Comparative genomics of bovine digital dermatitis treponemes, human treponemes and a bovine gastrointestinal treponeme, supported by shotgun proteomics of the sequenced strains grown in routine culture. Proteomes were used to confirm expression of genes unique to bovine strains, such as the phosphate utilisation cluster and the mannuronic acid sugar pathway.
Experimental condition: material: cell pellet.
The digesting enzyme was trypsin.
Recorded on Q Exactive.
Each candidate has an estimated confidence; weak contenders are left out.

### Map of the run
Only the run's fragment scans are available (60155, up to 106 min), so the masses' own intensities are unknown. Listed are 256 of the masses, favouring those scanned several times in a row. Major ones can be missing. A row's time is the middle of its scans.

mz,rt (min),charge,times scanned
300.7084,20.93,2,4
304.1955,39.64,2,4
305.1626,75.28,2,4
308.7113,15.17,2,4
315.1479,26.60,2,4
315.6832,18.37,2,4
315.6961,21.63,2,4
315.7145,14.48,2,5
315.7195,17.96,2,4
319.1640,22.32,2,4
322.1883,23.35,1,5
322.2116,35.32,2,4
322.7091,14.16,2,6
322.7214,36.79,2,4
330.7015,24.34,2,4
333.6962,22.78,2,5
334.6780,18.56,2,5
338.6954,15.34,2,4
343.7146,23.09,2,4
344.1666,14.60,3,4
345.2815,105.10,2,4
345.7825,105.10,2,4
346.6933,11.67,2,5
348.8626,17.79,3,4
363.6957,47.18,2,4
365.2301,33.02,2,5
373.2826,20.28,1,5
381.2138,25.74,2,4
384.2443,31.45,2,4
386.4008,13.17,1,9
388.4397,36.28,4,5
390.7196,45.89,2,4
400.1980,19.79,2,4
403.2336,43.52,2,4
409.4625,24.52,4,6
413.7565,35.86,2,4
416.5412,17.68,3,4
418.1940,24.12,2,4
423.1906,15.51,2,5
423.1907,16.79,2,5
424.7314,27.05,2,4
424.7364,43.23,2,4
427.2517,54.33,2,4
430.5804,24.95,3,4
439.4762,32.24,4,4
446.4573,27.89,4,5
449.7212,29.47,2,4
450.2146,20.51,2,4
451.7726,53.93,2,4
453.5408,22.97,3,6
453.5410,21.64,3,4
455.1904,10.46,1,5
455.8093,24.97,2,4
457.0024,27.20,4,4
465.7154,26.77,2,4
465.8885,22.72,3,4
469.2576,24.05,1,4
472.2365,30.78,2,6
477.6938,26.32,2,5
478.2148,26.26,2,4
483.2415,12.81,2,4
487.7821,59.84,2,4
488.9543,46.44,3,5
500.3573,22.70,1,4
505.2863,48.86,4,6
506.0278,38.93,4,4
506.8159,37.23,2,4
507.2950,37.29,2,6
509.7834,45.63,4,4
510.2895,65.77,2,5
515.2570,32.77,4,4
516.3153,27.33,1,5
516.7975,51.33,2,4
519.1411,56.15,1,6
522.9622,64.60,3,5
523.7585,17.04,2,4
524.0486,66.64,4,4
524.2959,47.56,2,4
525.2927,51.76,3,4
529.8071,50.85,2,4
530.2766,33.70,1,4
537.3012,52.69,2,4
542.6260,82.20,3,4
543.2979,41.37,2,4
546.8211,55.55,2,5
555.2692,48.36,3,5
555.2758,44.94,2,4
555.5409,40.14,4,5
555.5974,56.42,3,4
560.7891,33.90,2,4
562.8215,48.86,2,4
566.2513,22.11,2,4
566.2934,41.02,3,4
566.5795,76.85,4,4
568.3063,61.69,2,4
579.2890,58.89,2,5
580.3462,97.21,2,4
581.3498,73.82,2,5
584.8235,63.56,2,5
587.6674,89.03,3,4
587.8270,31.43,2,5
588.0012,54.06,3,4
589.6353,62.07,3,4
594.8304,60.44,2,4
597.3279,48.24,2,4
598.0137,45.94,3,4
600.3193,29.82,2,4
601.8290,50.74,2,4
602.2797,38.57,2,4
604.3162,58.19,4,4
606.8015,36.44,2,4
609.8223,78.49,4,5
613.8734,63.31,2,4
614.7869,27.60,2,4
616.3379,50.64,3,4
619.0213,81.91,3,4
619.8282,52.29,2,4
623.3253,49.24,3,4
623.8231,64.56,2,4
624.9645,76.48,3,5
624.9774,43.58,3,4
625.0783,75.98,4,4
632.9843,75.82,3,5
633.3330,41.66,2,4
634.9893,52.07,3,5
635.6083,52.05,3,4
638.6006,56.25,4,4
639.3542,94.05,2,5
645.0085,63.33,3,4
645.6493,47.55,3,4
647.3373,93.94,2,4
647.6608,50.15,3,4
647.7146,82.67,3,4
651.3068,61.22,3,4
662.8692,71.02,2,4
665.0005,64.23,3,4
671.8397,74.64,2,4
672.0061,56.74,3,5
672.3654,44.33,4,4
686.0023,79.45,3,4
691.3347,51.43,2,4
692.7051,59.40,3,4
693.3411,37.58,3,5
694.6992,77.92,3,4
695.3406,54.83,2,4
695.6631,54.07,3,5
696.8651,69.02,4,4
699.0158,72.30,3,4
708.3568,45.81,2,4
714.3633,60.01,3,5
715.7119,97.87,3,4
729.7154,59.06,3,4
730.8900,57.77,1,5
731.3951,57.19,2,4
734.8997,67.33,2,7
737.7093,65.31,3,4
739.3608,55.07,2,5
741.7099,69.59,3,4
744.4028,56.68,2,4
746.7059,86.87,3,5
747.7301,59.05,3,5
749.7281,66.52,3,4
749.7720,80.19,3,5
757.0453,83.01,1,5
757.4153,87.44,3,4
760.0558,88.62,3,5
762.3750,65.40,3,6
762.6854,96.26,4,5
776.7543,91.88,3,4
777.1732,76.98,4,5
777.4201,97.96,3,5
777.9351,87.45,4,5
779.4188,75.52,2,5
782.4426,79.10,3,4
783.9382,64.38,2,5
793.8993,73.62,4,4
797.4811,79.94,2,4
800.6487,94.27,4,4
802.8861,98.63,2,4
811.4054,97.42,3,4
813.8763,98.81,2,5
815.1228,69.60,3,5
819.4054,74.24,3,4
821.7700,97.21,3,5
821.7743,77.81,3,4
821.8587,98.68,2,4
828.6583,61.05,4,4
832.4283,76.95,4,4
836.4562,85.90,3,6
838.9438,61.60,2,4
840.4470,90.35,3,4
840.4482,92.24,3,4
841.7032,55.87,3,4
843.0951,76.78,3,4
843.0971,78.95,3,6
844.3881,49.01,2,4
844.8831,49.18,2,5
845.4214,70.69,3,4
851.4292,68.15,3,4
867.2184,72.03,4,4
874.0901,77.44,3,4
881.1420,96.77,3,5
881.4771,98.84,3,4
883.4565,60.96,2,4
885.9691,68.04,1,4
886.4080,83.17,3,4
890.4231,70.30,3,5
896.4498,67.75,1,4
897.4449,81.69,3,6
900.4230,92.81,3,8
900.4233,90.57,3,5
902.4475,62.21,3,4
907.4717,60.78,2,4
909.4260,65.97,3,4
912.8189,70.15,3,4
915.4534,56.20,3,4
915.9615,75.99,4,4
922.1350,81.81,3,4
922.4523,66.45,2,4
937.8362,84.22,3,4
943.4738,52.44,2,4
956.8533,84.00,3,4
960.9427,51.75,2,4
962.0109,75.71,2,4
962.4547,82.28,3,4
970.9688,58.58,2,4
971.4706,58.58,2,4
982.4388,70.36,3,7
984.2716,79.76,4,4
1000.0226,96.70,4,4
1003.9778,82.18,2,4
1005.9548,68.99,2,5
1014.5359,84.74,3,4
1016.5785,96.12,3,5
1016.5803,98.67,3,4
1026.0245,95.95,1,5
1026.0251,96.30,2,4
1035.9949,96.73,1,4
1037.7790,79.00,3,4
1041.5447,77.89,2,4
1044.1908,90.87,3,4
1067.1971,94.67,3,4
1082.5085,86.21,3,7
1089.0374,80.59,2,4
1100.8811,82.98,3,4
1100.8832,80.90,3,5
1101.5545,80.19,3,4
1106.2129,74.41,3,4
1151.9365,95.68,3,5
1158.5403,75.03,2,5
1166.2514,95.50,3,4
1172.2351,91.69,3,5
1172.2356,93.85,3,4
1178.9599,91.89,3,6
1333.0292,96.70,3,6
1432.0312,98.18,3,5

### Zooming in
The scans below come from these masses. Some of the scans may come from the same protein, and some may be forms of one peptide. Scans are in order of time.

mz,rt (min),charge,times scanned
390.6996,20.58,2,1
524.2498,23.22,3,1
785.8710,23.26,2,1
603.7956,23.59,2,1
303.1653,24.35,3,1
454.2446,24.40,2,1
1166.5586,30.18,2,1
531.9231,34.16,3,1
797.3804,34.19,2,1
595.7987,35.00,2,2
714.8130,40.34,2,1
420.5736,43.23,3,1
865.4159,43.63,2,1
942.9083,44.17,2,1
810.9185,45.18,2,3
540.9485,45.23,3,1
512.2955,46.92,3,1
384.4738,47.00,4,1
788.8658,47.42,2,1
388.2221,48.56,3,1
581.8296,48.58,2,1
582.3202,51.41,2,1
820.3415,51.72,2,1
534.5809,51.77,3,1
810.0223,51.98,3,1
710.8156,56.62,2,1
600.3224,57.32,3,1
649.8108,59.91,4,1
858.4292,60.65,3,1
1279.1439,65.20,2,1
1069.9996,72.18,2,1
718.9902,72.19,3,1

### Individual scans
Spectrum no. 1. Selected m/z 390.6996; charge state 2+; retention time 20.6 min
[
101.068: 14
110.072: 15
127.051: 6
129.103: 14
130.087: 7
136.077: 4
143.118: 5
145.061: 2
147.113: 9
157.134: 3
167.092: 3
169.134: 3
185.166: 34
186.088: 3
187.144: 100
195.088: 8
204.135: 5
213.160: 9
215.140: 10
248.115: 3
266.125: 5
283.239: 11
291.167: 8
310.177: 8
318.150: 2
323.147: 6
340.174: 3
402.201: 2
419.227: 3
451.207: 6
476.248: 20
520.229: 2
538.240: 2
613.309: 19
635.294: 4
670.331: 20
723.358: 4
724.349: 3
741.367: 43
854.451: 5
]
Interpreted peaks: 147.113 [y1+ +K], 310.177 [y2+ +Y], 723.358 [y6+], 129.103 [y1-H2O+], 130.087 [y1-NH3+], 145.061 [a2+], 136.077 [imm Y]
Putative peptide: GDNAIYK
Estimated confidence: fairly confident, 90%
Alternative assignments: none
Apparently also in the isolation window: TIVIAGHGQSGK [z=3] - 204.135 [y2+], 215.140 [b2+], 291.167 [y3+], 419.227 [y4+], 476.248 [y5+], 613.309 [y6+], 670.331 [y7+], 741.367 [y8+], 854.451 [y9+]

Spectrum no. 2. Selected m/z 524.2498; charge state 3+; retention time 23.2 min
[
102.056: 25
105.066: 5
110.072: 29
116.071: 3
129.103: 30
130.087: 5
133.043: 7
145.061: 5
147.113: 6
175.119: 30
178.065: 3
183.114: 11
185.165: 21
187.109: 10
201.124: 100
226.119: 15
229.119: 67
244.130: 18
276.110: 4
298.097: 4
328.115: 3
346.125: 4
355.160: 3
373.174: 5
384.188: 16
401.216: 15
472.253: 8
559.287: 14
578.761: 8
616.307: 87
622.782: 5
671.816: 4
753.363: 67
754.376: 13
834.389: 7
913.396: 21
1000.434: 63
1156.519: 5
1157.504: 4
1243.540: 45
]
Interpreted peaks: 175.119 [y1+ +R], 401.216 [y3+ +PE], 472.253 [y4+ +A], 559.287 [y5+ +S], 616.307 [y6+ +G], 753.363 [y7+ +H], 913.396 [y8+ +C[+57.0215]], 1000.434 [y9+ +S], 1156.519 [y11+ +GV], 578.761 [y11++], 1243.540 [y12+ +S], 671.816 [y13++ +V], 229.119 [b2+ +VE], 384.188 [y3-NH3+], 201.124 [a2+], 145.061 [internal-SG], 187.109 [internal-VS], 226.119 [internal-VSG-H2O], 244.130 [internal-VSG], 298.097 [internal-C[+57.0215]H], 373.174 [internal-EVSG], 102.056 [imm E], 110.072 [imm H], 133.043 [imm C(cam)]
Putative peptide: VEVSGVSC[+57.0215]HGSAPER
Estimated confidence: confident, 99%
Alternative assignments: none

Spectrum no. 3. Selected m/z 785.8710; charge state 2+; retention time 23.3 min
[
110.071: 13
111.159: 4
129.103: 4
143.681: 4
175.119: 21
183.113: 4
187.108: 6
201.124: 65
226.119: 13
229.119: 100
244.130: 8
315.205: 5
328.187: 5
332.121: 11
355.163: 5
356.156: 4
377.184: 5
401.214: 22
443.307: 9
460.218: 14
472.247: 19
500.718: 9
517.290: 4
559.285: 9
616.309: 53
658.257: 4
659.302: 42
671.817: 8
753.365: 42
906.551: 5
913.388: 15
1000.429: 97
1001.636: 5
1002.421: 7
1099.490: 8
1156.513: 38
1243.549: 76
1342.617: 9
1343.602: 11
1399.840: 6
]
The same neutral mass as scan 2, at another charge and at about the same time. Shared peaks include scan 2's y5+, y6+, y7+, y8+, y9+, y11+, y12+ and y13++.
Interpreted peaks: 175.119 [y1+ +R], 401.214 [y3+ +PE], 559.285 [y5+ +SA], 616.309 [y6+ +G], 753.365 [y7+ +H], 377.184 [y7++], 913.388 [y8+ +C[+57.0215]], 1000.429 [y9+ +S], 500.718 [y9++], 1156.513 [y11+ +GV], 1243.549 [y12+ +S], 1342.617 [y13+ +V], 671.817 [y13++], 229.119 [b2+ +VE], 328.187 [b3+ +V], 1099.490 [b11+], 201.124 [a2+], 187.108 [internal-VS], 226.119 [internal-VSG-H2O], 244.130 [internal-VSG], 110.071 [imm H]
Putative peptide: VEVSGVSC[+57.0215]HGSAPER
Estimated confidence: confident, 99%
Alternative assignments: none

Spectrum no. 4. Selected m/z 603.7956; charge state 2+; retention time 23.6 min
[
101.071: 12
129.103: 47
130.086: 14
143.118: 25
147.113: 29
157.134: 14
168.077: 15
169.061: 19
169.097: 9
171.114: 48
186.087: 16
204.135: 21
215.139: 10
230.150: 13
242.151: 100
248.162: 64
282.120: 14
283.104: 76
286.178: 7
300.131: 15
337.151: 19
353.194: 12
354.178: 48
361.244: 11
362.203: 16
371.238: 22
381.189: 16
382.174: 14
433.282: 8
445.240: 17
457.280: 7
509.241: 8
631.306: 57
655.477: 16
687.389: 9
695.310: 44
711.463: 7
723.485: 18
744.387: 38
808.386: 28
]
Interpreted peaks: 147.113 [y1+ +K], 204.135 [y2+ +G], 362.203 [y4+ +GT], 509.241 [y5+ +M[+15.9949]], 695.310 [y7+ +GE], 808.386 [y8+ +L], 186.087 [b2+ +QG], 300.131 [b3+ +N], 129.103 [y1-H2O+], 130.086 [y1-NH3+], 445.240 [y5-CH4SO+], 631.306 [y7-CH4SO+], 744.387 [y8-CH4SO+], 168.077 [b2-H2O+], 169.061 [b2-NH3+], 282.120 [b3-H2O+], 283.104 [b3-NH3+], 381.189 [b4-H2O+], 382.174 [b4-NH3+], 101.071 [a1+]
Putative peptide: QGNVLGEM[+15.9949]GTGK
Estimated confidence: confident, 99%
Alternative assignments: none

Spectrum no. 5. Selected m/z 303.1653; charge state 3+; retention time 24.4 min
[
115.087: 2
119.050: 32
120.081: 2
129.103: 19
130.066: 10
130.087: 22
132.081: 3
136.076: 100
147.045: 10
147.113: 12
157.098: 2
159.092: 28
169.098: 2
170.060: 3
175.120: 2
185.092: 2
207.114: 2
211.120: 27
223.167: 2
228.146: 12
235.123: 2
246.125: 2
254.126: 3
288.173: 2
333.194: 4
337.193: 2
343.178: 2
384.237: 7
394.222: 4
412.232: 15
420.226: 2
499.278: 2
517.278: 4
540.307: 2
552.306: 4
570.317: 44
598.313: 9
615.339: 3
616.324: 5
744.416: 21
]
Interpreted peaks: 147.113 [y1+ +K], 333.194 [y2+ +W], 420.226 [y3+ +S], 517.278 [y4+ +P], 337.193 [y5++ +R], 744.416 [y6+ +A], 129.103 [y1-H2O+], 130.087 [y1-NH3+], 207.114 [a2+], 157.098 [internal-PS-CO], 185.092 [internal-PS], 228.146 [internal-AR], 412.232 [internal-ARPS], 136.076 [imm Y], 159.092 [imm W]
Putative peptide: YARPSWK
Estimated confidence: confident, 99%
Alternative assignments: none

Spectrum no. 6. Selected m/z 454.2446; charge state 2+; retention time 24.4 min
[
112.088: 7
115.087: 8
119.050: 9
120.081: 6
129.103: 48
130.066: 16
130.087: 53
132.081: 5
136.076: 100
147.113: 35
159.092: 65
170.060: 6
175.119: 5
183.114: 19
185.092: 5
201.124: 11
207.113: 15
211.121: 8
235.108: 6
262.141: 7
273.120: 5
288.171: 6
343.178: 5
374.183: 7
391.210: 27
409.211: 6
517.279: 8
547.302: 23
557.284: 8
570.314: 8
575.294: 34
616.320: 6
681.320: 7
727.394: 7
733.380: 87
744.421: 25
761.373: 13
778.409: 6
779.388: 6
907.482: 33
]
The same neutral mass as scan 5, at another charge and at about the same time. The peaks in common include that scan's y1+, y4+ and y6+.
Interpreted peaks: 147.113 [y1+ +K], 517.279 [y4+ +PSW], 744.421 [y6+ +AR], 235.108 [b2+ +YA], 391.210 [b3+ +R], 575.294 [b5+ +PS], 761.373 [b6+ +W], 129.103 [y1-H2O+], 130.087 [y1-NH3+], 727.394 [y6-NH3+], 374.183 [b3-NH3+], 557.284 [b5-H2O+], 207.113 [a2+], 547.302 [a5+], 733.380 [a6+], 907.482 [p+], 185.092 [internal-PS], 112.088 [imm R-NH3], 136.076 [imm Y], 159.092 [imm W]
Putative peptide: YARPSWK
Estimated confidence: confident, 99%
Alternative assignments: none

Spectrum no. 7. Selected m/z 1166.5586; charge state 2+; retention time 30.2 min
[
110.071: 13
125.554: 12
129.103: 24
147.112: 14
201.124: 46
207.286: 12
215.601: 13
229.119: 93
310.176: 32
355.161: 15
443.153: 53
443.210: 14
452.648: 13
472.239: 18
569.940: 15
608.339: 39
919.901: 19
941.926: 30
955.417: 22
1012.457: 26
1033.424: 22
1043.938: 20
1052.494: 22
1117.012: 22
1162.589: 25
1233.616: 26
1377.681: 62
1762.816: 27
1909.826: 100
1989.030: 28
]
Relative to scan 2, the neutral mass is about 761.38 Da heavier. Recurring here: that scan's b2+. Shifted by that mass, divided by the ion's charge: that scan's y3+ to 1162.589 (y10+ here), y4+ to 1233.616 (y11+ here), y6+ to 1377.681 (y13+ here), y13++ to 1052.494 (y20++ here).
Interpreted peaks: 147.112 [y1+ +K], 310.176 [y2+ +Y], 608.339 [y5+ +NAI], 1162.589 [y10+], 1233.616 [y11+ +A], 1377.681 [y13+ +GS], 1052.494 [y20++], 1117.012 [y21++ +E], 229.119 [b2+ +VE], 472.239 [b5+ +VSG], 955.417 [b9+], 1012.457 [b10+ +G], 919.901 [b18++], 1909.826 [b19+ +A], 129.103 [y1-H2O+], 201.124 [a2+], 110.071 [imm H]
Putative peptide: VEVSGVSC[+57.0215]HGSAPERGDNAIYK
Estimated confidence: confident, 99%
Alternative assignments: none

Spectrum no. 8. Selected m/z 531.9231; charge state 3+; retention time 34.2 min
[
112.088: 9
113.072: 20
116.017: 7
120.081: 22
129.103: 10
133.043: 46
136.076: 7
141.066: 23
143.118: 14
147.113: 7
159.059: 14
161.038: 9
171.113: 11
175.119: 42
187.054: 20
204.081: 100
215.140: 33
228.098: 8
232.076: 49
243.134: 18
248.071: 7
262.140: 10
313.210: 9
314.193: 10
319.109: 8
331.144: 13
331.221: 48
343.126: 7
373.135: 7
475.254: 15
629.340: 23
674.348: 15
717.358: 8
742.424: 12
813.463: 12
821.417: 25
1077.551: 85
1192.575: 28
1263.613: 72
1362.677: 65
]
Interpreted peaks: 175.119 [y1+ +R], 331.221 [y2+ +R], 1077.551 [y9+], 1192.575 [y10+ +D], 1263.613 [y11+ +A], 1362.677 [y12+ +V], 717.358 [y13++ +A], 232.076 [b2+ +C[+57.0215]A], 331.144 [b3+ +V], 313.210 [y2-H2O+], 314.193 [y2-NH3+], 629.340 [y5-NH3+], 742.424 [y6-NH3+], 813.463 [y7-NH3+], 133.043 [a1+], 204.081 [a2+], 143.118 [internal-AV-CO], 171.113 [internal-AV], 248.071 [internal-SC[+57.0215]], 319.109 [internal-SC[+57.0215]A], 112.088 [imm R-NH3]
Putative peptide: C[+57.0215]AVADSC[+57.0215]AISLDRR
Estimated confidence: confident, 99%
Alternative assignments: none

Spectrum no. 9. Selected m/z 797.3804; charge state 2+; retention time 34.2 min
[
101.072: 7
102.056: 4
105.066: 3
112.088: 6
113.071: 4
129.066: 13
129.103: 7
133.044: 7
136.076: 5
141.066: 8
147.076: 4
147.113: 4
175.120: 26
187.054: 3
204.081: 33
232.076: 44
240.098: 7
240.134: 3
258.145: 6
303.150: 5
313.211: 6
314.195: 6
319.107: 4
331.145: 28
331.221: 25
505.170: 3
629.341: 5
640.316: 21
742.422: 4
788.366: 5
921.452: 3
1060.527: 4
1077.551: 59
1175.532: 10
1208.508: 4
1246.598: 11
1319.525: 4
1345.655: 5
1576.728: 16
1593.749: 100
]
Same neutral mass as scan 8, at another charge and at about the same time. Recurring here: that scan's b2+, b3+, y1+, y2+ and y9+.
Interpreted peaks: 175.120 [y1+ +R], 331.221 [y2+ +R], 1077.551 [y9+], 232.076 [b2+ +C[+57.0215]A], 331.145 [b3+ +V], 313.211 [y2-H2O+], 314.195 [y2-NH3+], 629.341 [y5-NH3+], 742.422 [y6-NH3+], 1060.527 [y9-NH3+], 1246.598 [y11-NH3+], 1345.655 [y12-NH3+], 133.044 [a1+], 204.081 [a2+], 303.150 [a3+], 1593.749 [p+], 319.107 [internal-SC[+57.0215]A], 112.088 [imm R-NH3]
Putative peptide: C[+57.0215]AVADSC[+57.0215]AISLDRR
Estimated confidence: fairly confident, 90%
Alternative assignments: none

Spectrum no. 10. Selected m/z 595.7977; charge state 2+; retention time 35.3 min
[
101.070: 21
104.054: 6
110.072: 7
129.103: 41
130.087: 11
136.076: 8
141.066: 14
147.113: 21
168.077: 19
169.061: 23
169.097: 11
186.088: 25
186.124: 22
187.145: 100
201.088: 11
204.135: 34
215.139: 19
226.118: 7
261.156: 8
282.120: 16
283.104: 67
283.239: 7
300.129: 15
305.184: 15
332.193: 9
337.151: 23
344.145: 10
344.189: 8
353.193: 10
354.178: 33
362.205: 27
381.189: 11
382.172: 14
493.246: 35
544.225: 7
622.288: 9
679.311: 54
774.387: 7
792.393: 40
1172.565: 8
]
Compared with scan 4, this peptide measures about 16.00 Da lighter. Recurring here: that scan's b2+, b3+, y1+, y2+ and y4+. Moved by the same mass: scan 4's y5+ to 493.246, y7+ to 679.311, y8+ to 792.393.
Interpreted peaks: 147.113 [y1+ +K], 204.135 [y2+ +G], 305.184 [y3+ +T], 362.205 [y4+ +G], 493.246 [y5+ +M], 622.288 [y6+ +E], 679.311 [y7+ +G], 792.393 [y8+ +L], 186.088 [b2+ +QG], 300.129 [b3+ +N], 129.103 [y1-H2O+], 130.087 [y1-NH3+], 186.124 [y2-H2O+], 774.387 [y8-H2O+], 168.077 [b2-H2O+], 169.061 [b2-NH3+], 282.120 [b3-H2O+], 283.104 [b3-NH3+], 381.189 [b4-H2O+], 382.172 [b4-NH3+], 101.070 [a1+], 104.054 [imm M]
Putative peptide: QGNVLGEMGTGK
Estimated confidence: confident, 99%
Alternative assignments: none

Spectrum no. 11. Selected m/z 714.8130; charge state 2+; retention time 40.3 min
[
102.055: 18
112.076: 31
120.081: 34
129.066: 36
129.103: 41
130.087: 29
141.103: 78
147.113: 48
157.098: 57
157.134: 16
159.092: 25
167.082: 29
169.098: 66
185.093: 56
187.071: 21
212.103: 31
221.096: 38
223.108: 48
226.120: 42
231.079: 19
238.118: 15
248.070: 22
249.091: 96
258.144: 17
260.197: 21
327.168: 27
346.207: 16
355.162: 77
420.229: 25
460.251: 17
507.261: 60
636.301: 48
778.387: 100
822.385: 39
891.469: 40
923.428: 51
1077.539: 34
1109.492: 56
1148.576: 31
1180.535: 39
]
Interpreted peaks: 147.113 [y1+ +K], 260.197 [y2+ +I], 420.229 [y3+ +C[+57.0215]], 507.261 [y4+ +S], 636.301 [y5+ +E], 822.385 [y6+ +W], 923.428 [y7+ +T], 1109.492 [y9+ +GE], 1180.535 [y10+ +A], 249.091 [b2+ +M[+15.9949]T], 129.103 [y1-H2O+], 130.087 [y1-NH3+], 185.093 [b2-CH4SO+], 231.079 [b2-H2O+], 221.096 [a2+], 102.055 [imm E], 159.092 [imm W]
Putative peptide: M[+15.9949]TAGETWESC[+57.0215]IK
Estimated confidence: confident, 99%
Alternative assignments: none
Apparently also in the isolation window: LAPAGEIGGGFNAQK [z=2] - 346.207 [y3+], 460.251 [y4+], 778.387 [y8+], 891.469 [y9+], 1077.539 [y11+], 1148.576 [y12+]

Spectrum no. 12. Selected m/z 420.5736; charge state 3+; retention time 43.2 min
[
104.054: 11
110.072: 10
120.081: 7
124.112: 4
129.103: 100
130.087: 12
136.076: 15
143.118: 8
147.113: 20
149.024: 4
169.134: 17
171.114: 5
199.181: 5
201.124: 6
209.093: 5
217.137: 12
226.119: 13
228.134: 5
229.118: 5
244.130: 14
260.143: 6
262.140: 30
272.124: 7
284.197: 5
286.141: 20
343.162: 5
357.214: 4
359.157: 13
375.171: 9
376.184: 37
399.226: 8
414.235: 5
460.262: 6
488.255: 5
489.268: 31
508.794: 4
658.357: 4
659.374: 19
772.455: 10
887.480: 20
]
Interpreted peaks: 147.113 [y1+ +K], 262.140 [y2+ +D], 376.184 [y3+ +N], 489.268 [y4+ +L], 659.374 [y6+ +GL], 772.455 [y7+ +L], 887.480 [y8+ +D], 488.255 [b4+], 658.357 [b6+ +LG], 129.103 [y1-H2O+], 130.087 [y1-NH3+], 244.130 [y2-H2O+], 359.157 [y3-NH3+], 217.137 [a2+], 460.262 [a4+], 143.118 [internal-LG-CO], 171.114 [internal-LG], 201.124 [internal-DL-CO], 228.134 [internal-LN], 229.118 [internal-DL], 260.143 [internal-MK], 284.197 [internal-LGL], 286.141 [internal-DLG], 343.162 [internal-LND], 357.214 [internal-KDL], 375.171 [internal-MKD], 399.226 [internal-DLGL], 414.235 [internal-KDLG], 104.054 [imm M]
Putative peptide: IMKDLGLLNDK
Estimated confidence: tentative, 50%
Alternative assignments: IMKDLGILNDK - tentative, 50%
These differ only by I and L, which have the same mass.

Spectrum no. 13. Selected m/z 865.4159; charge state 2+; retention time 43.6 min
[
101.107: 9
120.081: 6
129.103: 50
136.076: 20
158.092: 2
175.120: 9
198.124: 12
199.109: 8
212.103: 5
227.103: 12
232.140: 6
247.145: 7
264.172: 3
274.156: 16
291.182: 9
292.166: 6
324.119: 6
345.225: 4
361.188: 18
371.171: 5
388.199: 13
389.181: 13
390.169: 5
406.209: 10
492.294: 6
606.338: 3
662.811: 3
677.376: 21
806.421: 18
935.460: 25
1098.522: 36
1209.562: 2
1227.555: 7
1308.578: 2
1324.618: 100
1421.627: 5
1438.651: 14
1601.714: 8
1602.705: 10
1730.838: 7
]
Interpreted peaks: 175.120 [y1+ +R], 232.140 [y2+ +G], 345.225 [y3+ +L], 492.294 [y4+ +F], 606.338 [y5+ +N], 677.376 [y6+ +A], 806.421 [y7+ +E], 935.460 [y8+ +E], 1098.522 [y9+ +Y], 1227.555 [y10+ +E], 1324.618 [y11+ +P], 662.811 [y11++], 1438.651 [y12+ +N], 1601.714 [y13+ +Y], 292.166 [b2+ +KY], 406.209 [b3+ +N], 158.092 [y1-NH3+], 1209.562 [y10-H2O+], 1421.627 [y12-NH3+], 274.156 [b2-H2O+], 388.199 [b3-H2O+], 389.181 [b3-NH3+], 101.107 [a1+], 264.172 [a2+], 199.109 [internal-PE-CO], 212.103 [internal-NP], 227.103 [internal-PE], 390.169 [internal-PEY], 120.081 [imm F], 136.076 [imm Y], 1602.705 [y13+ iso1]
Putative peptide: KYNPEYEEANFLGR
Estimated confidence: confident, 99%
Alternative assignments: none

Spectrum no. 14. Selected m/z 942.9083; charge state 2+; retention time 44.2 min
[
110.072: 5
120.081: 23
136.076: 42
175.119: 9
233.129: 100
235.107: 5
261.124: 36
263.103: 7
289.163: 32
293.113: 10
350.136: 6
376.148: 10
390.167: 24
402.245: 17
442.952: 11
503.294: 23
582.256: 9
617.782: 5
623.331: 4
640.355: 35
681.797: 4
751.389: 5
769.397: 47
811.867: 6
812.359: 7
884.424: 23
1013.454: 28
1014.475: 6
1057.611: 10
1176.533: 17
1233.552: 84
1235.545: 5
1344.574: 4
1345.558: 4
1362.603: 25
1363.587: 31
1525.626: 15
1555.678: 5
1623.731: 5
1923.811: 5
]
Interpreted peaks: 175.119 [y1+ +R], 289.163 [y3+ +GG], 402.245 [y4+ +I], 503.294 [y5+ +T], 640.355 [y6+ +H], 769.397 [y7+ +E], 884.424 [y8+ +D], 1013.454 [y9+ +E], 1176.533 [y10+ +Y], 1233.552 [y11+ +G], 1362.603 [y12+ +E], 681.797 [y12++], 811.867 [y14++ +PY], 263.103 [b2+ +FD], 623.331 [y6-NH3+], 751.389 [y7-H2O+], 1344.574 [y12-H2O+], 1345.558 [y12-NH3+], 235.107 [a2+], 233.129 [internal-PY-CO], 261.124 [internal-PY], 293.113 [internal-YE], 350.136 [internal-YEG], 376.148 [internal-DPY], 390.167 [internal-PYE], 110.072 [imm H], 120.081 [imm F], 136.076 [imm Y]
Putative peptide: FDPYEGYEDEHTIGGR
Estimated confidence: confident, 99%
Alternative assignments: none

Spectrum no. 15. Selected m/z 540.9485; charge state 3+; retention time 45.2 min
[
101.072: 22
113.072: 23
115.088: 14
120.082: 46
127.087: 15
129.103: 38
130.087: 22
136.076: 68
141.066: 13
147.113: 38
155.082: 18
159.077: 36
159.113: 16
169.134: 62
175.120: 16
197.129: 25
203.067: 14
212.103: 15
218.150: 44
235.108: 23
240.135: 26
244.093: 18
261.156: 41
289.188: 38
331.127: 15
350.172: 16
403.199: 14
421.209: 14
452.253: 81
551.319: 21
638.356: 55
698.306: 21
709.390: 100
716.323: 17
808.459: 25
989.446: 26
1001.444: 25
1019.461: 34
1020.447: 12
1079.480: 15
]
Interpreted peaks: 147.113 [y1+ +K], 218.150 [y2+ +A], 289.188 [y3+ +A], 452.253 [y4+ +Y], 551.319 [y5+ +V], 638.356 [y6+ +S], 709.390 [y7+ +A], 808.459 [y8+ +V], 159.077 [b2+ +GT], 716.323 [b8+], 129.103 [y1-H2O+], 130.087 [y1-NH3+], 141.066 [b2-H2O+], 127.087 [internal-GP-CO], 155.082 [internal-GP], 169.134 [internal-PV-CO], 197.129 [internal-PV], 203.067 [internal-SD], 212.103 [internal-GGP], 235.108 [internal-YA], 244.093 [internal-DQ], 331.127 [internal-SDQ], 350.172 [internal-SVY], 421.209 [internal-ASVY], 101.072 [imm Q], 136.076 [imm Y]
Putative peptide: GTSDQLGGPVASVYAAK
Estimated confidence: confident, 99%
Alternative assignments: none

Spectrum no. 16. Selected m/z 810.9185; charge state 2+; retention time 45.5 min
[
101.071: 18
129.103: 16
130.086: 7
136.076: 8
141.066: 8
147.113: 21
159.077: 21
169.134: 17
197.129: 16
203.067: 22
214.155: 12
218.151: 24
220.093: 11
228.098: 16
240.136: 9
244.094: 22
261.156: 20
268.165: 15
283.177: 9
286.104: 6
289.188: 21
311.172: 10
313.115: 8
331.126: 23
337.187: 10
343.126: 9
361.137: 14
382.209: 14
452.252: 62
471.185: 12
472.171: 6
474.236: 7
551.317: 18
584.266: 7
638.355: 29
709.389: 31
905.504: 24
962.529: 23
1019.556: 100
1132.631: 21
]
The same neutral mass as scan 15, in a different charge state and at about the same time. The peaks in common include that scan's b2+, y1+, y2+, y3+, y4+, y5+, y6+ and y7+.
Interpreted peaks: 147.113 [y1+ +K], 218.151 [y2+ +A], 289.188 [y3+ +A], 452.252 [y4+ +Y], 551.317 [y5+ +V], 638.355 [y6+ +S], 709.389 [y7+ +A], 905.504 [y9+ +PV], 962.529 [y10+ +G], 1019.556 [y11+ +G], 1132.631 [y12+ +L], 159.077 [b2+ +GT], 361.137 [b4+ +SD], 129.103 [y1-H2O+], 130.086 [y1-NH3+], 141.066 [b2-H2O+], 228.098 [b3-H2O+], 343.126 [b4-H2O+], 471.185 [b5-H2O+], 472.171 [b5-NH3+], 584.266 [b6-H2O+], 169.134 [internal-PV-CO], 197.129 [internal-PV], 203.067 [internal-SD], 244.094 [internal-DQ], 268.165 [internal-PVA], 311.172 [internal-GGPV], 313.115 [internal-SDQ-H2O], 331.126 [internal-SDQ], 101.071 [imm Q], 136.076 [imm Y]
Putative peptide: GTSDQLGGPVASVYAAK
Estimated confidence: confident, 99%
Alternative assignments: none

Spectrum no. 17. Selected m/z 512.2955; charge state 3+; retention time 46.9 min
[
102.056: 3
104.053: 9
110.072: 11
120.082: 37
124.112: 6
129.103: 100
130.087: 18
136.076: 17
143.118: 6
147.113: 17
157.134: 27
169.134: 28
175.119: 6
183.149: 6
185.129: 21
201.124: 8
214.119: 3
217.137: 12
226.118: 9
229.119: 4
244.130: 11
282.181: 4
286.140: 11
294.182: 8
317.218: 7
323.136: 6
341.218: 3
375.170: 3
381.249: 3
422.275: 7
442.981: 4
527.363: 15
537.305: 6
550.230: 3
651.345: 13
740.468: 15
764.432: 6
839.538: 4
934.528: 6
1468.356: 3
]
Interpreted peaks: 147.113 [y1+ +K], 294.182 [y2+ +F], 422.275 [y3+ +K], 537.305 [y4+ +D], 651.345 [y5+ +N], 764.432 [y6+ +L], 934.528 [y8+ +GL], 129.103 [y1-H2O+], 130.087 [y1-NH3+], 217.137 [a2+], 286.140 [internal-DLG], 375.170 [internal-MKD], 104.053 [imm M], 120.082 [imm F]
Putative peptide: IMKDLGLLNDKFK
Estimated confidence: confident, 99%
Alternative assignments: none
Apparently also in the isolation window: ALVGGVPIAVK [z=2] - 185.129 [b2+], 317.218 [y3+], 341.218 [b4+], 740.468 [y8+], 839.538 [y9+]

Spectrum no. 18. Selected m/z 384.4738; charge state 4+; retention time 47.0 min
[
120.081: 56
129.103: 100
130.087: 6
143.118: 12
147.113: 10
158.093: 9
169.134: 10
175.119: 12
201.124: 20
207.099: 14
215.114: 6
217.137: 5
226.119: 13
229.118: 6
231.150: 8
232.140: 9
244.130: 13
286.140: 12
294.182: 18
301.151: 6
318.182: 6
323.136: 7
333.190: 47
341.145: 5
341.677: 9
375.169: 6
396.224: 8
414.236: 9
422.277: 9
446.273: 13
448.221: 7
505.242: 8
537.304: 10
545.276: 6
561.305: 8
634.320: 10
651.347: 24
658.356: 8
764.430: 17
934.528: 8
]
The same neutral mass as scan 17, at another charge and at about the same time. Shared peaks include that scan's y1+, y2+, y3+, y4+, y5+, y6+ and y8+.
Interpreted peaks: 147.113 [y1+ +K], 294.182 [y2+ +F], 422.277 [y3+ +K], 537.304 [y4+ +D], 651.347 [y5+ +N], 764.430 [y6+ +L], 934.528 [y8+ +GL], 658.356 [b6+], 129.103 [y1-H2O+], 130.087 [y1-NH3+], 634.320 [y5-NH3+], 217.137 [a2+], 286.140 [internal-DLG], 375.169 [internal-MKD], 505.242 [internal-NDKF], 120.081 [imm F]
Putative peptide: IMKDLGLLNDKFK
Estimated confidence: confident, 99%
Alternative assignments: none
Apparently also in the isolation window: GDKIFFITGR [z=3] - 175.119 [y1+], 232.140 [y2+], 301.151 [b3+], 333.190 [y3+], 414.236 [b4+], 446.273 [y4+], 561.305 [b5+]

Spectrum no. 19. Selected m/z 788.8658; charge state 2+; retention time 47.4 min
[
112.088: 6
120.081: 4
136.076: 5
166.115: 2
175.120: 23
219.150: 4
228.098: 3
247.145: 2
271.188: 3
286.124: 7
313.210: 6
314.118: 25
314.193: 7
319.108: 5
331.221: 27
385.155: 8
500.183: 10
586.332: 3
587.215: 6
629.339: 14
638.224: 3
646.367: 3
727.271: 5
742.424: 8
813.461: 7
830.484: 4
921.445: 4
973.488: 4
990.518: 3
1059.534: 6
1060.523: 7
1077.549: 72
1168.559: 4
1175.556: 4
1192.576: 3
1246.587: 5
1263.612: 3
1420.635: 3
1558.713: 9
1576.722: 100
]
Compared with scan 9, the neutral mass is about 17.03 Da lighter. Recurring here: that scan's y1+, y2+ and y9+. Shifted by that mass: that scan's b3+ to 314.118.
Interpreted peaks: 175.120 [y1+ +R], 331.221 [y2+ +R], 646.367 [y5+ +SLD], 830.484 [y7+ +AI], 990.518 [y8+ +C[+57.0215]], 1077.549 [y9+ +S], 1192.576 [y10+ +D], 1263.612 [y11+ +A], 314.118 [b3+ +C[+39.9949]AV], 385.155 [b4+ +A], 500.183 [b5+ +D], 587.215 [b6+ +S], 313.210 [y2-H2O+], 314.193 [y2-NH3+], 629.339 [y5-NH3+], 742.424 [y6-NH3+], 813.461 [y7-NH3+], 973.488 [y8-NH3+], 1059.534 [y9-H2O+], 1060.523 [y9-NH3+], 1175.556 [y10-NH3+], 1246.587 [y11-NH3+], 286.124 [a3+], 1576.722 [p+], 319.108 [internal-SC[+57.0215]A], 112.088 [imm R-NH3]
Putative peptide: C[+39.9949]AVADSC[+57.0215]AISLDRR
Estimated confidence: leaning, 70%
Alternative assignments: none

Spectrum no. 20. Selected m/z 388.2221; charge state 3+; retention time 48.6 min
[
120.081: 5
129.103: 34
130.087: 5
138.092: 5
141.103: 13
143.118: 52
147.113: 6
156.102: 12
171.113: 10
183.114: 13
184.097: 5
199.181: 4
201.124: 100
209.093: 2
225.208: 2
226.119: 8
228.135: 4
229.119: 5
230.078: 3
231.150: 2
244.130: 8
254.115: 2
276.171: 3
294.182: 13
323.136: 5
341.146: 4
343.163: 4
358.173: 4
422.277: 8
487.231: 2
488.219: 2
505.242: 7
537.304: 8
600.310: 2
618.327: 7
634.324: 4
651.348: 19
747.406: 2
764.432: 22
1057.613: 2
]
Compared with scan 17, the neutral mass is about 372.22 Da lighter. The peaks in common include that scan's y1+, y2+, y3+, y4+, y5+ and y6+.
Interpreted peaks: 147.113 [y1+ +K], 294.182 [y2+ +F], 422.277 [y3+ +K], 537.304 [y4+ +D], 651.348 [y5+ +N], 764.432 [y6+ +L], 229.119 [b2+ +DL], 129.103 [y1-H2O+], 130.087 [y1-NH3+], 276.171 [y2-H2O+], 634.324 [y5-NH3+], 747.406 [y6-NH3+], 201.124 [a2+], 143.118 [internal-LG-CO], 171.113 [internal-LG], 228.135 [internal-LN], 230.078 [internal-ND], 244.130 [internal-DK], 343.163 [internal-LND], 358.173 [internal-NDK], 505.242 [internal-NDKF], 120.081 [imm F]
Putative peptide: DLGLLNDKFK
Estimated confidence: confident, 99%
Alternative assignments: none

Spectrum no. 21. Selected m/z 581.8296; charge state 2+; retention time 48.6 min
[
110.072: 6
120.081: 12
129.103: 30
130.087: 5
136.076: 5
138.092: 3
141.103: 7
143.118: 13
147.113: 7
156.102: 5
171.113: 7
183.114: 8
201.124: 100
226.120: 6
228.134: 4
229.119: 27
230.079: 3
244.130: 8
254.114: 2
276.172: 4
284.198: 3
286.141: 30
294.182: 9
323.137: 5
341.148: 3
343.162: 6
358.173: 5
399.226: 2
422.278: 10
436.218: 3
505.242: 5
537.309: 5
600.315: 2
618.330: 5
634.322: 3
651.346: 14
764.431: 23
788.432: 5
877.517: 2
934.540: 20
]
The same neutral mass as scan 20, in a different charge state and at about the same time. Recurring here: scan 20's b2+, y1+, y2+, y3+, y4+, y5+ and y6+.
Interpreted peaks: 147.113 [y1+ +K], 294.182 [y2+ +F], 422.278 [y3+ +K], 537.309 [y4+ +D], 651.346 [y5+ +N], 764.431 [y6+ +L], 877.517 [y7+ +L], 934.540 [y8+ +G], 229.119 [b2+ +DL], 286.141 [b3+ +G], 399.226 [b4+ +L], 129.103 [y1-H2O+], 130.087 [y1-NH3+], 276.172 [y2-H2O+], 634.322 [y5-NH3+], 201.124 [a2+], 143.118 [internal-LG-CO], 171.113 [internal-LG], 228.134 [internal-LN], 230.079 [internal-ND], 244.130 [internal-DK], 284.198 [internal-LGL], 343.162 [internal-LND], 358.173 [internal-NDK], 505.242 [internal-NDKF], 120.081 [imm F]
Putative peptide: DLGLLNDKFK
Estimated confidence: confident, 99%
Alternative assignments: none

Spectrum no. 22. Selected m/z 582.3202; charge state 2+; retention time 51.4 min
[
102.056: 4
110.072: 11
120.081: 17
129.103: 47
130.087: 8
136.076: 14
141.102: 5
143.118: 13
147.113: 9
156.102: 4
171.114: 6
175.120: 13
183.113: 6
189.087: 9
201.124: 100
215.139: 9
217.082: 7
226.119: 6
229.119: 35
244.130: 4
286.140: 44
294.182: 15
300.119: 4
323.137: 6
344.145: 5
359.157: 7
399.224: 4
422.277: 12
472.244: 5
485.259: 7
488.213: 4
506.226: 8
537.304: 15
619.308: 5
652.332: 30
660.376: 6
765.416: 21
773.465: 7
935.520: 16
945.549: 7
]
Against scan 21, the neutral mass is about 0.98 Da heavier. The peaks in common include that scan's b2+, b3+, b4+, y1+, y2+, y3+ and y4+. Moved by the same mass: that scan's y5+ to 652.332, y6+ to 765.416, y8+ to 935.520.
Interpreted peaks: 147.113 [y1+ +K], 294.182 [y2+ +F], 422.277 [y3+ +K], 537.304 [y4+ +D], 652.332 [y5+ +N[+0.9840]], 765.416 [y6+ +L], 935.520 [y8+ +GL], 229.119 [b2+ +DL], 286.140 [b3+ +G], 399.224 [b4+ +L], 129.103 [y1-H2O+], 130.087 [y1-NH3+], 201.124 [a2+], 143.118 [internal-LG-CO], 171.114 [internal-LG], 244.130 [internal-DK], 344.145 [internal-LN[+0.9840]D], 359.157 [internal-N[+0.9840]DK], 472.244 [internal-LN[+0.9840]DK], 506.226 [internal-N[+0.9840]DKF], 120.081 [imm F]
Putative peptide: DLGLLN[+0.9840]DKFK
Estimated confidence: confident, 99%
Alternative assignments: none

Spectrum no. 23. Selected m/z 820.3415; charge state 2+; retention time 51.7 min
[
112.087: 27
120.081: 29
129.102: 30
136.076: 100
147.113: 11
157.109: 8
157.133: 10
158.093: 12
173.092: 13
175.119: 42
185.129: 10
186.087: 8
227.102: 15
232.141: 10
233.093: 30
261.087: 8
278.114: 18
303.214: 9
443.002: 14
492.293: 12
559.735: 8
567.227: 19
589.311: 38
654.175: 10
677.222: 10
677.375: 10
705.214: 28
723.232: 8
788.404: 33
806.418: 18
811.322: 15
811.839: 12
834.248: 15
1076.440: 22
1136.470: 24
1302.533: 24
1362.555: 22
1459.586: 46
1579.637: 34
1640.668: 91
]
Compared with scan 13, the neutral mass is about 90.15 Da lighter. Recurring here: that scan's y1+, y2+, y4+, y6+ and y7+.
Interpreted peaks: 175.119 [y1+ +R], 232.141 [y2+ +G], 492.293 [y4+ +FL], 677.375 [y6+ +AN], 806.418 [y7+ +E], 1136.470 [y9+ +YE[+37.9469]], 1362.555 [y11+ +PE], 278.114 [b2+ +YN], 157.109 [y1-H2O+], 158.093 [y1-NH3+], 589.311 [y5-NH3+], 788.404 [y7-H2O+], 559.735 [y9-H2O++], 1459.586 [y12-NH3+], 261.087 [b2-NH3+], 186.087 [internal-AN], 227.102 [internal-PE], 112.087 [imm R-NH3], 120.081 [imm F], 136.076 [imm Y]
Putative peptide: YNPEYEEANFLGR, carrying a calcium ion in place of two protons (+37.947 Da) at an undetermined site
Estimated confidence: fairly confident, 90%
Alternative assignments: none

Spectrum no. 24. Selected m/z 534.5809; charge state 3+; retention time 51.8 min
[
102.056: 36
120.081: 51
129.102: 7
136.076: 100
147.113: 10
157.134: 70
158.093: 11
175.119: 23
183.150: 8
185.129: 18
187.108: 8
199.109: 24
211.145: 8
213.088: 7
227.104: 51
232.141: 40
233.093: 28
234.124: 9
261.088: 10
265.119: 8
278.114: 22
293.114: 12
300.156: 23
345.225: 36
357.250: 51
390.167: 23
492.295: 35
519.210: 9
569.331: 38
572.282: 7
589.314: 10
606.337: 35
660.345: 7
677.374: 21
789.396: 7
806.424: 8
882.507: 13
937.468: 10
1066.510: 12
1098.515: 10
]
Against scan 23, the neutral mass is about 37.95 Da lighter. Shared peaks include that scan's b2+, y1+, y2+, y4+, y6+ and y7+. Moved by the same mass: scan 23's y9+ to 1098.515.
Interpreted peaks: 175.119 [y1+ +R], 232.141 [y2+ +G], 345.225 [y3+ +L], 492.295 [y4+ +F], 606.337 [y5+ +N], 677.374 [y6+ +A], 806.424 [y7+ +E], 1098.515 [y9+ +YE], 278.114 [b2+ +YN], 158.093 [y1-NH3+], 589.314 [y5-NH3+], 660.345 [y6-NH3+], 789.396 [y7-NH3+], 261.088 [b2-NH3+], 199.109 [internal-PE-CO], 227.104 [internal-PE], 265.119 [internal-EY-CO], 293.114 [internal-EY], 390.167 [internal-PEY], 519.210 [internal-PEYE], 102.056 [imm E], 120.081 [imm F], 136.076 [imm Y]
Putative peptide: YNPEYEEANFLGR
Estimated confidence: confident, 99%
Alternative assignments: none

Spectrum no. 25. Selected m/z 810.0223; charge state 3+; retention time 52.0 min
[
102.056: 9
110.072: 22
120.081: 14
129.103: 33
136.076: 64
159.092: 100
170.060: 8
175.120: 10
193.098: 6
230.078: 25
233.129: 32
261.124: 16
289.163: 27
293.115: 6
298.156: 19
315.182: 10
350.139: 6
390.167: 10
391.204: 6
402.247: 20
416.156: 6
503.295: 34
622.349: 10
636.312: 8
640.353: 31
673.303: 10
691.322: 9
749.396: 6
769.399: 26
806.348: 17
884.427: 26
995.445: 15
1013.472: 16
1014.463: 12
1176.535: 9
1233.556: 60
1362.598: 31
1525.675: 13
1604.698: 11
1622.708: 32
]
Against scan 14, this peptide measures about 543.24 Da heavier. Recurring here: scan 14's y5+, y6+, y7+, y8+, y9+, y10+, y11+ and y12+. Shifted by that mass: that scan's b2+ to 806.348 (b6+ here).
Interpreted peaks: 175.120 [y1+ +R], 289.163 [y3+ +GG], 402.247 [y4+ +I], 503.295 [y5+ +T], 640.353 [y6+ +H], 769.399 [y7+ +E], 884.427 [y8+ +D], 1013.472 [y9+ +E], 1176.535 [y10+ +Y], 1233.556 [y11+ +G], 1362.598 [y12+ +E], 1525.675 [y13+ +Y], 1622.708 [y14+ +P], 230.078 [b2+ +DN], 416.156 [b3+ +W], 691.322 [b5+ +KF], 806.348 [b6+ +D], 622.349 [y6-H2O+], 1604.698 [y14-H2O+], 233.129 [internal-PY-CO], 261.124 [internal-PY], 293.115 [internal-YE], 315.182 [internal-WK], 350.139 [internal-YEG], 390.167 [internal-PYE], 102.056 [imm E], 110.072 [imm H], 120.081 [imm F], 136.076 [imm Y], 159.092 [imm W]
Putative peptide: DNWKFDPYEGYEDEHTIGGR
Estimated confidence: confident, 99%
Alternative assignments: none

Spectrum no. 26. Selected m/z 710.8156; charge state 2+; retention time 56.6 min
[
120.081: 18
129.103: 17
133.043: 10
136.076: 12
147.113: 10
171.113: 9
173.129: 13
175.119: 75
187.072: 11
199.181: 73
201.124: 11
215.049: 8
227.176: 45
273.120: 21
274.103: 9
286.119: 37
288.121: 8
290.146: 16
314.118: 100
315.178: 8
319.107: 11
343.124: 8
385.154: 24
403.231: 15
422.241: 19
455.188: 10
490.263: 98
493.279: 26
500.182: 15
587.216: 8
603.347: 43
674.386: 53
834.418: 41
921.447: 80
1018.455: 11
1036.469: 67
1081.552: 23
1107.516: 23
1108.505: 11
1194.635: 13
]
Interpreted peaks: 175.119 [y1+ +R], 290.146 [y2+ +D], 403.231 [y3+ +L], 490.263 [y4+ +S], 603.347 [y5+ +I], 674.386 [y6+ +A], 834.418 [y7+ +C[+57.0215]], 921.447 [y8+ +S], 1036.469 [y9+ +D], 1107.516 [y10+ +A], 215.049 [b2+ +C[+39.9949]A], 314.118 [b3+ +V], 385.154 [b4+ +A], 500.182 [b5+ +D], 587.216 [b6+ +S], 273.120 [y2-NH3+], 1018.455 [y9-H2O+], 286.119 [a3+], 171.113 [internal-AV], 173.129 [internal-IS-CO], 187.072 [internal-AD], 201.124 [internal-IS], 274.103 [internal-ADS], 319.107 [internal-SC[+57.0215]A], 133.043 [imm C(cam)]
Putative peptide: C[+39.9949]AVADSC[+57.0215]AISLDR
Estimated confidence: leaning, 75%
Alternative assignments: none

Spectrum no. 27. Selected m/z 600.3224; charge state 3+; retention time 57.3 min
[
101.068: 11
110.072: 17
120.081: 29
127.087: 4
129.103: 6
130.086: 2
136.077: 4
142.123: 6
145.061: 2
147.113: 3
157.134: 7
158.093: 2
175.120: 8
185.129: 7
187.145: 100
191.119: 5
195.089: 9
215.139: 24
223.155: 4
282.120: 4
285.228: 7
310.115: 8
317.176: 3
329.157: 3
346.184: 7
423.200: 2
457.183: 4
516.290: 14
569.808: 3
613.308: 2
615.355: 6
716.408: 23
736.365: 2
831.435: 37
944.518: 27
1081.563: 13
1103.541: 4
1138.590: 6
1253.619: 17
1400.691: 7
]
Interpreted peaks: 175.120 [y1+ +R], 346.184 [y3+ +GN], 516.290 [y5+ +GI], 615.355 [y6+ +V], 716.408 [y7+ +T], 831.435 [y8+ +D], 944.518 [y9+ +I], 1081.563 [y10+ +H], 1138.590 [y11+ +G], 569.808 [y11++], 1253.619 [y12+ +D], 1400.691 [y13+ +F], 736.365 [y14++ +A], 215.139 [b2+ +TI], 158.093 [y1-NH3+], 329.157 [y3-NH3+], 187.145 [a2+], 157.134 [internal-IA-CO], 185.129 [internal-IA], 195.089 [internal-GH], 310.115 [internal-DGH], 423.200 [internal-DGHI], 457.183 [internal-FDGH], 110.072 [imm H], 120.081 [imm F]
Putative peptide: TIIAFDGHIDTVGIGNR
Estimated confidence: confident, 99%
Alternative assignments: none

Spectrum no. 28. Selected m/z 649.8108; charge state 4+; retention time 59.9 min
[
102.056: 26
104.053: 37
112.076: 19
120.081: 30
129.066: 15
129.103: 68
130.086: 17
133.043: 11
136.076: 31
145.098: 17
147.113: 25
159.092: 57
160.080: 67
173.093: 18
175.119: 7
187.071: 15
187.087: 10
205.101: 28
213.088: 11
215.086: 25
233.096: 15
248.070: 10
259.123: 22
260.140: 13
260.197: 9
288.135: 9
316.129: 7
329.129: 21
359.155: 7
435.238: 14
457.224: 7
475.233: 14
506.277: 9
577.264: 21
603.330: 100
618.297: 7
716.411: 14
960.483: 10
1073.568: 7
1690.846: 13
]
Interpreted peaks: 147.113 [y1+ +K], 435.238 [y3+ +C[+57.0215]K], 506.277 [y4+ +A], 603.330 [y5+ +P], 716.411 [y6+ +L], 960.483 [y8+ +ED], 1073.568 [y9+ +I], 1690.846 [y14+], 233.096 [b2+ +MT], 129.103 [y1-H2O+], 130.086 [y1-NH3+], 215.086 [b2-H2O+], 205.101 [a2+], 129.066 [internal-AG], 145.098 [internal-TA-CO], 173.093 [internal-TA], 187.071 [internal-GE], 248.070 [internal-SC[+57.0215]], 260.140 [internal-TW-CO], 288.135 [internal-TW], 316.129 [internal-WE], 329.129 [internal-PAC[+57.0215]], 359.155 [internal-TAGE], 457.224 [internal-PAC[+57.0215]K], 102.056 [imm E], 104.053 [imm M], 133.043 [imm C(cam)], 159.092 [imm W]
Putative peptide: MTAGETWESC[+57.0215]IKEIEDLPAC[+57.0215]KK
Estimated confidence: fairly confident, 90%
Alternative assignments: none

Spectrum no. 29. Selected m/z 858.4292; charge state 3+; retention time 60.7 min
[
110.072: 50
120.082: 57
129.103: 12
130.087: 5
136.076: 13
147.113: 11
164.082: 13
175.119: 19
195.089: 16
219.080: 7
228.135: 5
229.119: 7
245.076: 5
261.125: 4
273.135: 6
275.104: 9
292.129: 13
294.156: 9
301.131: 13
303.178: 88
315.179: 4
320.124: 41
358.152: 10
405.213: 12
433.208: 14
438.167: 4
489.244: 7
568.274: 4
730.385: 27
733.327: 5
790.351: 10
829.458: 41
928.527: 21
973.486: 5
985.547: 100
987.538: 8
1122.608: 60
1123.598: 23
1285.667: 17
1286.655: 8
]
Interpreted peaks: 147.113 [y1+ +K], 973.486 [y9+], 219.080 [b2+ +M[+15.9949]A], 129.103 [y1-H2O+], 130.087 [y1-NH3+], 320.124 [a3+]
Putative peptide: M[+15.9949]AEILKEVEALNENPADDSVEIK
Estimated confidence: tentative, 60%
Alternative assignments: none

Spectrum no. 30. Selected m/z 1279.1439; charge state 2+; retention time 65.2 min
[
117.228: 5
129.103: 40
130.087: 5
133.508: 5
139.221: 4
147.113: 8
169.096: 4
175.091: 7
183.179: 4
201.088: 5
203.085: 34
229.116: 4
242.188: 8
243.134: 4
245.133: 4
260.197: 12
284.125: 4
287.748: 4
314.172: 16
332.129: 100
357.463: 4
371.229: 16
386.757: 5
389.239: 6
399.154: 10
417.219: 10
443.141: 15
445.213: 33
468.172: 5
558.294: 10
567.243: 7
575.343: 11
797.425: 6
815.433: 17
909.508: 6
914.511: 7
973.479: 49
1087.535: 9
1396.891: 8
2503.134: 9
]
Interpreted peaks: 147.113 [y1+ +K], 260.197 [y2+ +I], 389.239 [y3+ +E], 575.343 [y5+ +SV], 973.479 [y9+], 1087.535 [y10+ +N], 203.085 [b2+ +MA], 332.129 [b3+ +E], 445.213 [b4+ +I], 558.294 [b5+ +L], 815.433 [b7+ +KE], 914.511 [b8+ +V], 129.103 [y1-H2O+], 130.087 [y1-NH3+], 242.188 [y2-H2O+], 371.229 [y3-H2O+], 797.425 [b7-H2O+], 175.091 [a2+], 417.219 [a4+], 169.096 [internal-PA], 201.088 [internal-AE], 229.116 [internal-EV], 243.134 [internal-EI], 284.125 [internal-PAD], 314.172 [internal-AEI], 399.154 [internal-PADD]
Putative peptide: MAEILKEVEALNENPADDSVEIK
Estimated confidence: confident, 99%
Alternative assignments: none

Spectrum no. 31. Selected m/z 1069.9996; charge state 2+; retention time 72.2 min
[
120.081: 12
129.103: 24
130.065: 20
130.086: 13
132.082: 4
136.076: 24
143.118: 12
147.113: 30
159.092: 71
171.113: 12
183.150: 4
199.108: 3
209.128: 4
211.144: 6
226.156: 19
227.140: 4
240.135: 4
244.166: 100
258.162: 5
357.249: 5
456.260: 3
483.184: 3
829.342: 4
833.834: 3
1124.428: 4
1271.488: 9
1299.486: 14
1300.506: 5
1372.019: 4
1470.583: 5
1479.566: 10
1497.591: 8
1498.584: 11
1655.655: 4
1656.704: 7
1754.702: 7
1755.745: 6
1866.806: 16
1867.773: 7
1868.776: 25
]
Interpreted peaks: 147.113 [y1+ +K], 244.166 [y2+ +P], 357.249 [y3+ +I], 171.113 [b2+ +GL], 829.342 [b7+], 1299.486 [b10+ +C[+57.0215]YF], 1497.591 [b12+ +PT], 129.103 [y1-H2O+], 130.086 [y1-NH3+], 226.156 [y2-H2O+], 227.140 [y2-NH3+], 240.135 [b3-H2O+], 1479.566 [b12-H2O+], 143.118 [a2+], 183.150 [internal-IP-CO], 199.108 [internal-PT], 211.144 [internal-IP], 120.081 [imm F], 136.076 [imm Y], 159.092 [imm W], 1498.584 [b12+ iso1]
Putative peptide: GLSYEQEC[+57.0215]YFPTWVIPK and a sodium ion in place of a proton (+21.982 Da), position not fixed by the fragments
Estimated confidence: tentative, 40%
Alternative assignments: none

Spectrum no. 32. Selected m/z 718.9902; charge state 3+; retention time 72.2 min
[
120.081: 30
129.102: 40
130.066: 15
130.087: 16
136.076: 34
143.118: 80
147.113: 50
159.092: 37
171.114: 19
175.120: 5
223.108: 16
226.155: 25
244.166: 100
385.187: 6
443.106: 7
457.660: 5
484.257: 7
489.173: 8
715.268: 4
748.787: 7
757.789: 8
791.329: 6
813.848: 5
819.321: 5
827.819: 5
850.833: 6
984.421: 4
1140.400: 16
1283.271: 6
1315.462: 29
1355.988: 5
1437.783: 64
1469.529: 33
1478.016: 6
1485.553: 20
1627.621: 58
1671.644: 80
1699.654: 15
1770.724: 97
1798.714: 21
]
Interpreted peaks: 147.113 [y1+ +K], 244.166 [y2+ +P], 171.114 [b2+ +GL], 1315.462 [b10+], 1699.654 [b13+ +PTW], 1798.714 [b14+ +V], 129.102 [y1-H2O+], 130.087 [y1-NH3+], 226.155 [y2-H2O+], 984.421 [y15-NH3++], 143.118 [a2+], 1671.644 [a13+], 1770.724 [a14+], 385.187 [internal-PTW], 484.257 [internal-PTWV], 120.081 [imm F], 136.076 [imm Y], 159.092 [imm W]
Putative peptide: GLSYEQEC[+57.0215]YFPTWVIPK with a calcium ion in place of two protons (+37.947 Da); the site is not settled
Estimated confidence: tentative, 40%
Alternative assignments: none

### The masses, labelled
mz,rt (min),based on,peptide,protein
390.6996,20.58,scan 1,GDNAIYK,ygeY
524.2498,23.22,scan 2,VEVSGVSC[+57.0215]HGSAPER,ygeY
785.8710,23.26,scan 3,VEVSGVSC[+57.0215]HGSAPER,ygeY
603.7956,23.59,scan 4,QGNVLGEM[+15.9949]GTGK,ygeY
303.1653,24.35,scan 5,YARPSWK,ygeY
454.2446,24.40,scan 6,YARPSWK,ygeY
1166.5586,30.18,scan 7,VEVSGVSC[+57.0215]HGSAPERGDNAIYK,ygeY
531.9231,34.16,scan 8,C[+57.0215]AVADSC[+57.0215]AISLDRR,ygeY
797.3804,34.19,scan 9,C[+57.0215]AVADSC[+57.0215]AISLDRR,ygeY
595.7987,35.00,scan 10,QGNVLGEMGTGK,ygeY
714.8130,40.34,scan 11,M[+15.9949]TAGETWESC[+57.0215]IK,ygeY
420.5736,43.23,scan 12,IMKDLGLLNDK (I or L uncertain),ygeY
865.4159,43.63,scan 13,KYNPEYEEANFLGR,ygeY
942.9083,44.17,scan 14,FDPYEGYEDEHTIGGR,ygeY
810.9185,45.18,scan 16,GTSDQLGGPVASVYAAK,ygeY
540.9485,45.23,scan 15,GTSDQLGGPVASVYAAK,ygeY
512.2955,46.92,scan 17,IMKDLGLLNDKFK,ygeY
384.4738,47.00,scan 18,IMKDLGLLNDKFK,ygeY
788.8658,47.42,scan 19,C[+39.9949]AVADSC[+57.0215]AISLDRR (uncertain),"ygeY, if the peptide is right"
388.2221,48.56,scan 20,DLGLLNDKFK,ygeY
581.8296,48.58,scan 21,DLGLLNDKFK,ygeY
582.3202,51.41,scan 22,DLGLLN[+0.9840]DKFK,ygeY
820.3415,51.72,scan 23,"YNPEYEEANFLGR, carrying a calcium ion in place of two protons (+37.947 Da) at an undetermined site",ygeY
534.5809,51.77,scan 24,YNPEYEEANFLGR,ygeY
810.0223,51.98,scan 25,DNWKFDPYEGYEDEHTIGGR,ygeY
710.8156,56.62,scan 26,C[+39.9949]AVADSC[+57.0215]AISLDR (uncertain),"ygeY, if the peptide is right"
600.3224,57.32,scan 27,TIIAFDGHIDTVGIGNR,ygeY
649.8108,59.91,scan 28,MTAGETWESC[+57.0215]IKEIEDLPAC[+57.0215]KK,ygeY
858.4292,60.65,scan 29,M[+15.9949]AEILKEVEALNENPADDSVEIK (uncertain),"ygeY, if the peptide is right"
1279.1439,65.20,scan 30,MAEILKEVEALNENPADDSVEIK,ygeY
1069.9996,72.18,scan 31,"GLSYEQEC[+57.0215]YFPTWVIPK, carrying a sodium ion in place of a proton (+21.982 Da) at an undetermined site (only a guess)","ygeY, if the peptide is right"
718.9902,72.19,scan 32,"GLSYEQEC[+57.0215]YFPTWVIPK plus a calcium ion in place of two protons (+37.947 Da), site not determined (only a guess)","ygeY, if the peptide is right"

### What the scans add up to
- Scans 1, 2, 3, 4, 5, 6, 7, 8, 9, 10, 11, 12, 13, 14, 15, 16, 17, 18, 20, 21, 22, 23, 24, 25, 27, 28 and 30: 18 peptides of Putative peptidase (ygeY, A0A0B7GUD4, Treponema phagedenis). These scans cover residues 61-139, 192-236, 245-258, 274-309 and 319-325 of its 440 residues. Scans 19, 26, 29, 31 and 32 may belong here too.